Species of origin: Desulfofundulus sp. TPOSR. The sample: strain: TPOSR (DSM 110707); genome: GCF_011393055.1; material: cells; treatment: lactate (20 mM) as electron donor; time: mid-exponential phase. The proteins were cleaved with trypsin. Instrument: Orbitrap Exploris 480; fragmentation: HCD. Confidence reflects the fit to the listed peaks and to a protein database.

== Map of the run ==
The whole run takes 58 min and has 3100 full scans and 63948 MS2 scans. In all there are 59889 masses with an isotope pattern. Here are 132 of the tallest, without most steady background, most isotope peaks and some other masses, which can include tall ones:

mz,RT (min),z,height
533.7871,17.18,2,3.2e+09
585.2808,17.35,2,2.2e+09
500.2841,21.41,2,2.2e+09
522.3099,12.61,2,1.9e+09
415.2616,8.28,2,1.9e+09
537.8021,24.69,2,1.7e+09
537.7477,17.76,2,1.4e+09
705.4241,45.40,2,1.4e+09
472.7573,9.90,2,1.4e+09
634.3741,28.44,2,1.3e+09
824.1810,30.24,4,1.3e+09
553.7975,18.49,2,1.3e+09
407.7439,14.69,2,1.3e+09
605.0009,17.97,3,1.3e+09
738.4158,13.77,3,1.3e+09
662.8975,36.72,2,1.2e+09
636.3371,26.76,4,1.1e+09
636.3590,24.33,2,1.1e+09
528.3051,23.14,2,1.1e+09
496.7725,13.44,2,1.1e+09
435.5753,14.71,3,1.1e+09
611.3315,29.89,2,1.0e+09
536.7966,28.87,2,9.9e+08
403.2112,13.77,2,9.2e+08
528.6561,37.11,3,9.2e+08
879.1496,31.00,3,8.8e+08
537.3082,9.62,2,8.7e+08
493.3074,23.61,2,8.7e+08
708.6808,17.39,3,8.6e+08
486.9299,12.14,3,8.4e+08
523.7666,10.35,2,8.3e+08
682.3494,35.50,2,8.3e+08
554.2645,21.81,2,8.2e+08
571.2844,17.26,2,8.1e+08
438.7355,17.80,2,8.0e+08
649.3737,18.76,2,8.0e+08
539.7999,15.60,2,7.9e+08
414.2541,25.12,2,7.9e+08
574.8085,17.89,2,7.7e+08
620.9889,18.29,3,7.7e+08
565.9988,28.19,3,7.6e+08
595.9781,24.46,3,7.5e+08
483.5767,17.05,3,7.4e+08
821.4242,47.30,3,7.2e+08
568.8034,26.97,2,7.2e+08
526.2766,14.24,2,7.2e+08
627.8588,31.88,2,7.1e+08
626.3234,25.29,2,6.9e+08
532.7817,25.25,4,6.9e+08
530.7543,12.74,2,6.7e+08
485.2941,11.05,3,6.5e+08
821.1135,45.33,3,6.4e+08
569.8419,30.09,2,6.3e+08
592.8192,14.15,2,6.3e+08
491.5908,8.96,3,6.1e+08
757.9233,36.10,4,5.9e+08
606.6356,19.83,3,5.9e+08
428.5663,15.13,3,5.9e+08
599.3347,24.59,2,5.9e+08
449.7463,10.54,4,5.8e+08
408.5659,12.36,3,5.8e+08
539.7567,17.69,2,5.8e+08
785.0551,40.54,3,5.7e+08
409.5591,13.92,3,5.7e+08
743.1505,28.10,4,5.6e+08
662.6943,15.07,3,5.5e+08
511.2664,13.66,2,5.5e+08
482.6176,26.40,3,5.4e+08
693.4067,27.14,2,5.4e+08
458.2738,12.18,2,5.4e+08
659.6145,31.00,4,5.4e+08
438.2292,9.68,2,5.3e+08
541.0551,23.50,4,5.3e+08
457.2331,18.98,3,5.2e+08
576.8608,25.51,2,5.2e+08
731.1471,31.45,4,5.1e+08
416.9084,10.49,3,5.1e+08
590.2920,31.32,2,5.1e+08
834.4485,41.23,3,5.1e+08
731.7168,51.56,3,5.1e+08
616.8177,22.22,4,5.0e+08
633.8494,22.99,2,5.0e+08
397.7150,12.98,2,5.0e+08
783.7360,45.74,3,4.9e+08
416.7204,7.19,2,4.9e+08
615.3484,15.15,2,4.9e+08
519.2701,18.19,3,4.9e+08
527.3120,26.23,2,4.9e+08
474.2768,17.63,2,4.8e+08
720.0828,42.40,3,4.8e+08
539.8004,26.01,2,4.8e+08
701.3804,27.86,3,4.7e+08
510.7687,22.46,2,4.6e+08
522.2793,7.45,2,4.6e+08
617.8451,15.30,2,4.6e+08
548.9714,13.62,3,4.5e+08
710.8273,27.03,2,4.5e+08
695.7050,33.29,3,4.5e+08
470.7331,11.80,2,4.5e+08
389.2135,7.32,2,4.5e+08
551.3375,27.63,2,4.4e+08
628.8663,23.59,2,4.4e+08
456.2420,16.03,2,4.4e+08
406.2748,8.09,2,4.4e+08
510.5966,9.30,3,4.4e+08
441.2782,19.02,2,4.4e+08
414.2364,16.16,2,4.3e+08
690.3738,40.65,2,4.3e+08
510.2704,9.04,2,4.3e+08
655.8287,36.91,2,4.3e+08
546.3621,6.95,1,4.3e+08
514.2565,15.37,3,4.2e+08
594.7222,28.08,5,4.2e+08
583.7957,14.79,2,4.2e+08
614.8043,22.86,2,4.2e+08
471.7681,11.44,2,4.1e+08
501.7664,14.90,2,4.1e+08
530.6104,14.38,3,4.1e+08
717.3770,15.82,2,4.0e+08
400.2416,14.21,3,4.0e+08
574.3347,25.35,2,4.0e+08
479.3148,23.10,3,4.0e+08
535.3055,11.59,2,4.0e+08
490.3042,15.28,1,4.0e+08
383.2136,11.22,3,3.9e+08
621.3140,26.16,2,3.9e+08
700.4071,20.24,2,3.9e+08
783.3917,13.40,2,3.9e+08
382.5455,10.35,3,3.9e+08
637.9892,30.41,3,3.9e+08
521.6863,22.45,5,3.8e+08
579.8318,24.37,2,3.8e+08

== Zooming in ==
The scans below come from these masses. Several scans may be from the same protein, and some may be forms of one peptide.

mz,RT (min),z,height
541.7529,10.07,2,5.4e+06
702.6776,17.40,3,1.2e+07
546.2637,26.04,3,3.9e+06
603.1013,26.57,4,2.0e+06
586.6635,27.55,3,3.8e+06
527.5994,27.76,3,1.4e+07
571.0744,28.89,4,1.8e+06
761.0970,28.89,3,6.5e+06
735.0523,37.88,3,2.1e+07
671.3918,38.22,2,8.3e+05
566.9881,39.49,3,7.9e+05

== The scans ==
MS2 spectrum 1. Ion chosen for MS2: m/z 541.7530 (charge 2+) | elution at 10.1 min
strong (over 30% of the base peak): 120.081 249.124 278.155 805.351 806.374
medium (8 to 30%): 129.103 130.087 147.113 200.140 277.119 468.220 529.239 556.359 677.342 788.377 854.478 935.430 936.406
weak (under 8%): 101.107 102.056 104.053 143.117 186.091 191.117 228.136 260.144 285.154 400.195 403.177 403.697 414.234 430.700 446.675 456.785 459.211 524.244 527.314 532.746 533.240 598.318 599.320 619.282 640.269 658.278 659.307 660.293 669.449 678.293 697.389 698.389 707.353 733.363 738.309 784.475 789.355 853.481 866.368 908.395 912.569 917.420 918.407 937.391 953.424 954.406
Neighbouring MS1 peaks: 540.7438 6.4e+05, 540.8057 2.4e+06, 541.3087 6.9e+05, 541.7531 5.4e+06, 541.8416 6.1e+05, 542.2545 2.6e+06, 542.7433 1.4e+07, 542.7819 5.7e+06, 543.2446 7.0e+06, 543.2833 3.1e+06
Labelled peaks: 147.113 [y1], 278.155 [y2], 677.342 [y6], 403.697 [y7++], 935.430 [y8], 468.220 [y8++], 277.119 [b2], 619.282 [b5], 805.351 [b7], 403.177 [b7++], 129.103 [y1-H2O], 130.087 [y1-NH3], 260.144 [y2-H2O], 788.377 [y7-H2O], 789.355 [y7-NH3], 917.420 [y8-H2O], 918.407 [y8-NH3], 459.211 [y8-H2O++], 249.124 [a2], 532.746 [precursor-H2O++], 533.240 [precursor-NH3++], 400.195 [int(GRAD)], 101.107 [imm K], 102.056 [imm E], 104.053 [imm M], 120.081 [imm F]
Peptide call: FEEGRADMK
ID confidence: confident
Source protein: Pyruvate, phosphate dikinase (SAMN02745219_00017, A0A1M6A5N3, Desulfofundulus thermosubterraneus)

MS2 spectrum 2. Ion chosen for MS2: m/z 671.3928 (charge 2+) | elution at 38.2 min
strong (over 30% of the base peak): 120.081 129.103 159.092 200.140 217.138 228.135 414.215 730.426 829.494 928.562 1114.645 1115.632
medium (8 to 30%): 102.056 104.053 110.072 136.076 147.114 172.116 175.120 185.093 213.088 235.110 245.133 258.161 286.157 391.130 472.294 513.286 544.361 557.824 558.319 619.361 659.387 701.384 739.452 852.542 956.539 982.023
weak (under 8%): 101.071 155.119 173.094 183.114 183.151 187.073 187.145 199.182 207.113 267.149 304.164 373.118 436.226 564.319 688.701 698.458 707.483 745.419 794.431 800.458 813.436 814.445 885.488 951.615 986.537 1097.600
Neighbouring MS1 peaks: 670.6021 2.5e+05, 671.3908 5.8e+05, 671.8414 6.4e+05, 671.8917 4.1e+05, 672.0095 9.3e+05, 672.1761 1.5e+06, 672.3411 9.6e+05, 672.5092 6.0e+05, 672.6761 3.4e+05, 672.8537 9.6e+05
Labelled peaks: 147.114 [y1], 544.361 [y4], 659.387 [y5], 730.426 [y6], 829.494 [y7], 928.562 [y8], 1114.645 [y9], 557.824 [y9++], 228.135 [b2], 414.215 [b3], 513.286 [b4], 129.103 [y1-H2O], 200.140 [a2], 187.073 [int(AD)], 258.161 [int(WV-CO)], 286.157 [int(WV)], 101.071 [imm Q], 159.092 [imm W]
Peptide call: NLWVVADQLRK
ID confidence: probable
Source protein: Aspartate-semialdehyde dehydrogenase (asd, A0A1M6B6U7, Desulfofundulus thermosubterraneus)

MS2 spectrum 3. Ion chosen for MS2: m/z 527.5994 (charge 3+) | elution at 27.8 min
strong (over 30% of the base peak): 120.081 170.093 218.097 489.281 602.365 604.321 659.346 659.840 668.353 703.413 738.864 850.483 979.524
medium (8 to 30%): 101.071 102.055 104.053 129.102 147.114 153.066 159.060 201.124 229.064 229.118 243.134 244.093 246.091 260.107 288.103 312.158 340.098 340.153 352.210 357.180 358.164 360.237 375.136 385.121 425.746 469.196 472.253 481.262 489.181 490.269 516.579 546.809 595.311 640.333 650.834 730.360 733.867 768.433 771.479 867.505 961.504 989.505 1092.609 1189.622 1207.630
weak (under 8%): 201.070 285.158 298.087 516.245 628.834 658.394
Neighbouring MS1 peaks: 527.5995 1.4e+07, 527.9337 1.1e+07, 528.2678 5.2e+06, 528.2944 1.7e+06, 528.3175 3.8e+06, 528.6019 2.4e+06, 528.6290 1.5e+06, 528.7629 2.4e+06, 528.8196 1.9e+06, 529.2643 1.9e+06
Labelled peaks: 147.114 [y1], 360.237 [y3], 489.281 [y4], 602.365 [y5], 703.413 [y6], 352.210 [y6++], 850.483 [y7], 425.746 [y7++], 979.524 [y8], 490.269 [y8++], 1092.609 [y9], 546.809 [y9++], 1207.630 [y10], 604.321 [y10++], 668.353 [y11++], 733.867 [y12++], 246.091 [b2], 489.181 [b4], 129.102 [y1-H2O], 472.253 [y4-NH3], 481.262 [y8-H2O++], 1189.622 [y10-H2O], 595.311 [y10-H2O++], 659.346 [y11-H2O++], 659.840 [y11-NH3++], 229.064 [b2-NH3], 218.097 [a2], 201.124 [int(DI-CO)], 229.118 [int(DI)], 243.134 [int(IE)], 244.093 [int(QD)], 260.107 [int(MQ)], 340.153 [int(DIE-H2O)], 357.180 [int(QDI)], 358.164 [int(DIE)], 375.136 [int(MQD)], 101.071 [imm Q], 102.055 [imm E], 104.053 [imm M], 120.081 [imm F]
Peptide call: NMQDIEFTIERGK
ID confidence: confident
Source protein: a variant or close relative of Pyruvate, phosphate dikinase (SAMN02745219_00017, A0A1M6A5N3, Desulfofundulus thermosubterraneus)

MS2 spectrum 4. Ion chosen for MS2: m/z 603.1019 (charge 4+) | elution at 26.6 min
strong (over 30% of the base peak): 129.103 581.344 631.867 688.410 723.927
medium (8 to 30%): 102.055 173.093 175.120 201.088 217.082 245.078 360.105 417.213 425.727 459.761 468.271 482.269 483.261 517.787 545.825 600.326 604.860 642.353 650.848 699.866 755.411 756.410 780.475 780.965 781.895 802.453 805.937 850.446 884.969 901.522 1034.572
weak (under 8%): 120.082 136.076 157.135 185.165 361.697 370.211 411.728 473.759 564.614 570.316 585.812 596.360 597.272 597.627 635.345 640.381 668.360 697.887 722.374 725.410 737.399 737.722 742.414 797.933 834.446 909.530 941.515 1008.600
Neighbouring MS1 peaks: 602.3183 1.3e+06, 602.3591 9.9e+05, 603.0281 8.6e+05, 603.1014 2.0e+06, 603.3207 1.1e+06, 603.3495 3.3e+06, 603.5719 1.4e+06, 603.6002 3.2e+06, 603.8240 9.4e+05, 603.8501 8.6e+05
Labelled peaks: 175.120 [y1], 545.825 [y9++], 581.344 [y10++], 631.867 [y11++], 688.410 [y12++], 723.927 [y13++], 780.475 [y14++], 361.697 [b6++], 850.446 [b7], 425.727 [b7++], 482.269 [b8++], 1034.572 [b9], 517.787 [b9++], 417.213 [b7-NH3++], 473.759 [b8-NH3++], 173.093 [int(TA)], 136.076 [imm Y]
Peptide call: KILHDDQLAITATTVRVPVYR
ID confidence: probable
Source protein: Aspartate-semialdehyde dehydrogenase (asd, A0A1M6B6U7, Desulfofundulus thermosubterraneus)

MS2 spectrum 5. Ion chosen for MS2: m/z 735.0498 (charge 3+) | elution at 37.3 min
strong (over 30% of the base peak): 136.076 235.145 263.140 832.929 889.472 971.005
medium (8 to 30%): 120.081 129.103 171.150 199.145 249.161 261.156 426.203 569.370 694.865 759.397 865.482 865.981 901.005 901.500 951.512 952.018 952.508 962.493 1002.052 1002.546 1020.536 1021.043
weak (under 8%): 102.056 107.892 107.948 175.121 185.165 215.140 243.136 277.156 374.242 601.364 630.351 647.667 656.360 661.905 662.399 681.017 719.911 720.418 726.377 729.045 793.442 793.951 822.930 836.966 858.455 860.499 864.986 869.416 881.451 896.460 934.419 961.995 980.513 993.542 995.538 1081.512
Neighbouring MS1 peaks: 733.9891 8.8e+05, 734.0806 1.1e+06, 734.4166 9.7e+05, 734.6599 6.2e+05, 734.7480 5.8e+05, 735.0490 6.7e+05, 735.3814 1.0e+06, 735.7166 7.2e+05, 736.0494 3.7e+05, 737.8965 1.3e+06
Labelled peaks: 261.156 [y3], 374.242 [y4], 601.364 [y6], 860.499 [y8], 630.351 [y12++], 694.865 [y13++], 759.397 [y14++], 832.929 [y15++], 889.472 [y16++], 971.005 [y17++], 647.667 [y17+++], 1020.536 [y18++], 263.140 [b2], 426.203 [b3], 129.103 [y1-H2O], 961.995 [y17-H2O++], 962.493 [y17-NH3++], 235.145 [a2], 729.045 [precursor-H2O+++], 249.161 [int(YL-CO)], 277.156 [int(YL)], 102.056 [imm E], 120.081 [imm F], 136.076 [imm Y], 1021.043 [y18++ M+1]
Peptide call: YVYLFEEGRADMKNLLGGK
ID confidence: confident
Source protein: Pyruvate, phosphate dikinase (SAMN02745219_00017, A0A1M6A5N3, Desulfofundulus thermosubterraneus)

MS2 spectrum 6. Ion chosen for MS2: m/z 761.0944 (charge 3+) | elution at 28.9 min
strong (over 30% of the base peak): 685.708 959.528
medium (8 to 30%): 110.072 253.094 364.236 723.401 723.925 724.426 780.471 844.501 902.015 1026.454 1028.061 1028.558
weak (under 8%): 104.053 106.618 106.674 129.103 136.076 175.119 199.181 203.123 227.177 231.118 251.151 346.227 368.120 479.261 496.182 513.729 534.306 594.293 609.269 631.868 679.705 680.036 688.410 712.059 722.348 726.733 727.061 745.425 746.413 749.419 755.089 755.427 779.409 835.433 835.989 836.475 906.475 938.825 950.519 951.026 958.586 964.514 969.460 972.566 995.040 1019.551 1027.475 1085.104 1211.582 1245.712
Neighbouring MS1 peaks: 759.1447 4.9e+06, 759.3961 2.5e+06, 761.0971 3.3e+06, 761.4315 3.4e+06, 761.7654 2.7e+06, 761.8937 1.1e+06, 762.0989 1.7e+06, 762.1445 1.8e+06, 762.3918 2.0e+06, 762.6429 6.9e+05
Compared with scan 4, the neutral mass is about 128.12 Da lighter. Recurring here: that scan's y1, y11++, y12++, y13++ and y14++. Shifted by that mass: that scan's b9 to 906.475 (b8 here).
Labelled peaks: 175.119 [y1], 534.306 [y4], 631.868 [y11++], 688.410 [y12++], 723.925 [y13++], 780.471 [y14++], 844.501 [y15++], 902.015 [y16++], 959.528 [y17++], 1028.061 [y18++], 685.708 [y18+++], 723.401 [y19+++], 227.177 [b2], 364.236 [b3], 479.261 [b4], 594.293 [b5], 722.348 [b6], 835.433 [b7], 906.475 [b8], 1019.551 [b9], 972.566 [b18++], 1245.712 [y11-NH3], 835.989 [y15-NH3++], 950.519 [y17-H2O++], 951.026 [y17-NH3++], 346.227 [b3-H2O], 199.181 [a2], 755.089 [precursor-H2O+++], 755.427 [precursor-NH3+++], 251.151 [int(LH)], 253.094 [int(HD)], 368.120 [int(HDD)], 496.182 [int(HDDQ)], 110.072 [imm H], 136.076 [imm Y], 724.426 [y13++ M+1], 1028.558 [y18++ M+1]
Peptide call: ILHDDQLAITATTVRVPVYR
ID confidence: confident
Source protein: Aspartate-semialdehyde dehydrogenase (asd, A0A1M6B6U7, Desulfofundulus thermosubterraneus)

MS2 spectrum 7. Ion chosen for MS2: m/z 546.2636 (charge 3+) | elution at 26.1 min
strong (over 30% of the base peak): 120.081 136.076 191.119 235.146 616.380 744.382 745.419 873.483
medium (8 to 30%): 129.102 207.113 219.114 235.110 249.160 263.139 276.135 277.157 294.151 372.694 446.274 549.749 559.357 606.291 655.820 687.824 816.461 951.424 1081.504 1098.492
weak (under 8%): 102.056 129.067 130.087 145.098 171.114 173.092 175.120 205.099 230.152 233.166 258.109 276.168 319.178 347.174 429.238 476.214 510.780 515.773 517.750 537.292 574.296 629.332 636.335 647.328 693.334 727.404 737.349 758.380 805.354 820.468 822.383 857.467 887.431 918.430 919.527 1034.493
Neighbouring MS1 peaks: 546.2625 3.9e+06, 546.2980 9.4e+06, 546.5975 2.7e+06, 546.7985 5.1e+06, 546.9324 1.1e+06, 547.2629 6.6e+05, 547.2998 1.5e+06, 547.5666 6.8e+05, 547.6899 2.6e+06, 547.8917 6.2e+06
Against scan 5, this peptide measures about 566.36 Da lighter. Recurring here: scan 5's b2. Moved by the same mass, divided by the ion's charge: that scan's y12++ to 347.174 (y6++ here), y14++ to 476.214 (y8++ here), y15++ to 549.749 (y9++ here), y16++ to 606.291 (y10++ here), y17++ to 687.824 (y11++ here).
Labelled peaks: 294.151 [y2], 693.334 [y6], 347.174 [y6++], 822.383 [y7], 951.424 [y8], 476.214 [y8++], 1098.492 [y9], 549.749 [y9++], 606.291 [y10++], 687.824 [y11++], 737.349 [y12++], 263.139 [b2], 129.102 [y1-H2O], 130.087 [y1-NH3], 230.152 [y2-CH4SO], 758.380 [y7-CH4SO], 805.354 [y7-NH3], 1034.493 [y9-CH4SO], 517.750 [y9-CH4SO++], 574.296 [y10-CH4SO++], 655.820 [y11-CH4SO++], 235.146 [a2], 102.056 [imm E], 120.081 [imm F], 136.076 [imm Y]
Peptide call: YVYLFEEGRADM[+15.9949]K
ID confidence: confident
Source protein: Pyruvate, phosphate dikinase (SAMN02745219_00017, A0A1M6A5N3, Desulfofundulus thermosubterraneus)

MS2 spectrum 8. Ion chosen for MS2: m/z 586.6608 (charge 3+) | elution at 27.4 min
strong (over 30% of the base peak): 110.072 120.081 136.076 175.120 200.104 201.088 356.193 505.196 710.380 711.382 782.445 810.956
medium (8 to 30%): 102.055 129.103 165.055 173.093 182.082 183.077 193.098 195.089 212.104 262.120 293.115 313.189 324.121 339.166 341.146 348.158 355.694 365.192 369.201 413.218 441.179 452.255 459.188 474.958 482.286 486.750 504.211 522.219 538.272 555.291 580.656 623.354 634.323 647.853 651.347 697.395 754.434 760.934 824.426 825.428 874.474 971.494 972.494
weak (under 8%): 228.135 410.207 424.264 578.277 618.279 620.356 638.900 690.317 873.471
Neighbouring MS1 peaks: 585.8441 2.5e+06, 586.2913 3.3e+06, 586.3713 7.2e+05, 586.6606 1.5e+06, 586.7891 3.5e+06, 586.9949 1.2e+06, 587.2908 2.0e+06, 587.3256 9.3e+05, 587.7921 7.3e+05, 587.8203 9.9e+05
Labelled peaks: 175.120 [y1], 369.201 [y3], 482.286 [y4], 710.380 [y6], 355.694 [y6++], 824.426 [y7], 971.494 [y8], 102.055 [imm E], 110.072 [imm H], 120.081 [imm F], 356.193 [y6++ M+1], 711.382 [y6 M+1], 825.428 [y7 M+1], 972.494 [y8 M+1]
Peptide call: KVRALSEFNPMLGHR at M+3
ID confidence: probable
Source protein: a variant or close relative of Pyruvate, phosphate dikinase (SAMN02745219_00017, A0A1M6A5N3, Desulfofundulus thermosubterraneus)

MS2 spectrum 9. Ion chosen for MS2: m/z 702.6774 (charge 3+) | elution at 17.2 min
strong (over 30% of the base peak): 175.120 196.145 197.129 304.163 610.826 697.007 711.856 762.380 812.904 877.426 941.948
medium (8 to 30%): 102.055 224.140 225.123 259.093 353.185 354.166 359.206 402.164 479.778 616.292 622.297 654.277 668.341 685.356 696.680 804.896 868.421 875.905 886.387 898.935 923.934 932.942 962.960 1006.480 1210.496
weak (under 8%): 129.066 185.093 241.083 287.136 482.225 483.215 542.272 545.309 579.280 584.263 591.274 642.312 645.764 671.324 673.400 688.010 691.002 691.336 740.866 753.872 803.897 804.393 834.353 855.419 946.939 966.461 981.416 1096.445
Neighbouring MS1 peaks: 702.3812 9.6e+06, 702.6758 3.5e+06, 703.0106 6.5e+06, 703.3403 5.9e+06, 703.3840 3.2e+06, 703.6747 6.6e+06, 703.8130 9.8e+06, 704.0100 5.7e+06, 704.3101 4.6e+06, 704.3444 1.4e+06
Labelled peaks: none
Peptide call: not identified

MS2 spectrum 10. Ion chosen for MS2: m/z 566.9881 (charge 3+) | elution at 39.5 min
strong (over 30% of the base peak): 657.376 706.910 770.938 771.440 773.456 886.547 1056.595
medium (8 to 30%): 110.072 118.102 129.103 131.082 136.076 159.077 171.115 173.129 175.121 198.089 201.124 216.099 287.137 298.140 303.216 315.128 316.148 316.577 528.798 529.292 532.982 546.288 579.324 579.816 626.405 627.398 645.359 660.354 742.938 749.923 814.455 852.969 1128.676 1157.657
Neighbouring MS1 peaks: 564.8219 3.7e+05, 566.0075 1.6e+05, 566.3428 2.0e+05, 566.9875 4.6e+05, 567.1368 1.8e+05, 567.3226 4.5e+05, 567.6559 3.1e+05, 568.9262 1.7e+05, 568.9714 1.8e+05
Labelled peaks: 175.121 [y1], 546.288 [y4], 645.359 [y5], 773.456 [y6], 886.547 [y7], 1128.676 [y9], 657.376 [y11++], 706.910 [y12++], 770.938 [y14++], 814.455 [y15++], 159.077 [b2], 216.099 [b3], 287.137 [b4], 198.089 [b3-H2O], 131.082 [a2], 171.115 [int(AV)], 771.440 [y14++ M+1]
Peptide call: ASGAVGQEILKVLEER
ID confidence: confident
Source protein: Aspartate-semialdehyde dehydrogenase (asd, A0A1M6B6U7, Desulfofundulus thermosubterraneus)

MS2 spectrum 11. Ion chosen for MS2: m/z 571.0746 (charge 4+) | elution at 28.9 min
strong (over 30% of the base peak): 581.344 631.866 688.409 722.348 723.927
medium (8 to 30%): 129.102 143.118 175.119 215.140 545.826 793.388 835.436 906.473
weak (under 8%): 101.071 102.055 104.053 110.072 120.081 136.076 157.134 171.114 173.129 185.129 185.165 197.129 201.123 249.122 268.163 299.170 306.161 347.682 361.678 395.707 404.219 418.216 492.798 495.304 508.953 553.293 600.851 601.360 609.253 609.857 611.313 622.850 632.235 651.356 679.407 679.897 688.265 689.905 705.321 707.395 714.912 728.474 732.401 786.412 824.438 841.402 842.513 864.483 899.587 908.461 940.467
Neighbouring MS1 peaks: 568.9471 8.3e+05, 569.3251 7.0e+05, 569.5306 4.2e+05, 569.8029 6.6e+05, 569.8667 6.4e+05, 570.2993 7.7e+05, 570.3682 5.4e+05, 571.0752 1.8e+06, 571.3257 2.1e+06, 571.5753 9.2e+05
Same neutral mass as scan 6, in a different charge state and at about the same time. Shared peaks include that scan's b6, b7, b8, y1, y11++, y12++ and y13++.
Labelled peaks: 175.119 [y1], 495.304 [y8++], 545.826 [y9++], 581.344 [y10++], 631.866 [y11++], 688.409 [y12++], 723.927 [y13++], 722.348 [b6], 361.678 [b6++], 835.436 [b7], 418.216 [b7++], 906.473 [b8], 679.407 [y12-H2O++], 679.897 [y12-NH3++], 714.912 [y13-H2O++], 705.321 [b6-NH3], 157.134 [int(LA-CO)], 173.129 [int(TV-CO)], 185.129 [int(LA)], 197.129 [int(VP)], 201.123 [int(TV)], 215.140 [int(IT)], 101.071 [imm Q], 110.072 [imm H], 136.076 [imm Y]
Peptide call: ILHDDQLAITATTVRVPVYR
ID confidence: probable
Source protein: Aspartate-semialdehyde dehydrogenase (asd, A0A1M6B6U7, Desulfofundulus thermosubterraneus)

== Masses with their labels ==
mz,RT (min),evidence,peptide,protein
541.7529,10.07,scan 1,FEEGRADMK,"Pyruvate, phosphate dikinase (A0A1M6A5N3)"
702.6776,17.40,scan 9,no label,-
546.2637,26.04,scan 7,YVYLFEEGRADM[+15.9949]K,"Pyruvate, phosphate dikinase (A0A1M6A5N3)"
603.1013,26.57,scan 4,KILHDDQLAITATTVRVPVYR,asd
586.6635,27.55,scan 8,KVRALSEFNPMLGHR at M+3,"a variant or close relative of Pyruvate, phosphate dikinase (A0A1M6A5N3)"
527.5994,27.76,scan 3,NMQDIEFTIERGK,"a variant or close relative of Pyruvate, phosphate dikinase (A0A1M6A5N3)"
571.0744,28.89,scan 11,ILHDDQLAITATTVRVPVYR,asd
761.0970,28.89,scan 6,ILHDDQLAITATTVRVPVYR,asd
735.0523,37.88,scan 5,YVYLFEEGRADMKNLLGGK,"Pyruvate, phosphate dikinase (A0A1M6A5N3)"
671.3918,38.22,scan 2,NLWVVADQLRK,asd
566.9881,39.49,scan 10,ASGAVGQEILKVLEER,asd

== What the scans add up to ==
- Scans 1, 3, 5, 7 and 8: 5 peptides of Pyruvate, phosphate dikinase (SAMN02745219_00017, A0A1M6A5N3, Desulfofundulus thermosubterraneus) or of its close relatives.
- Scans 2, 4, 6, 10 and 11: 4 peptides of Aspartate-semialdehyde dehydrogenase (asd, A0A1M6B6U7, Desulfofundulus thermosubterraneus). These scans cover residues 9-24, 217-237 and 305-315 of its 338 residues.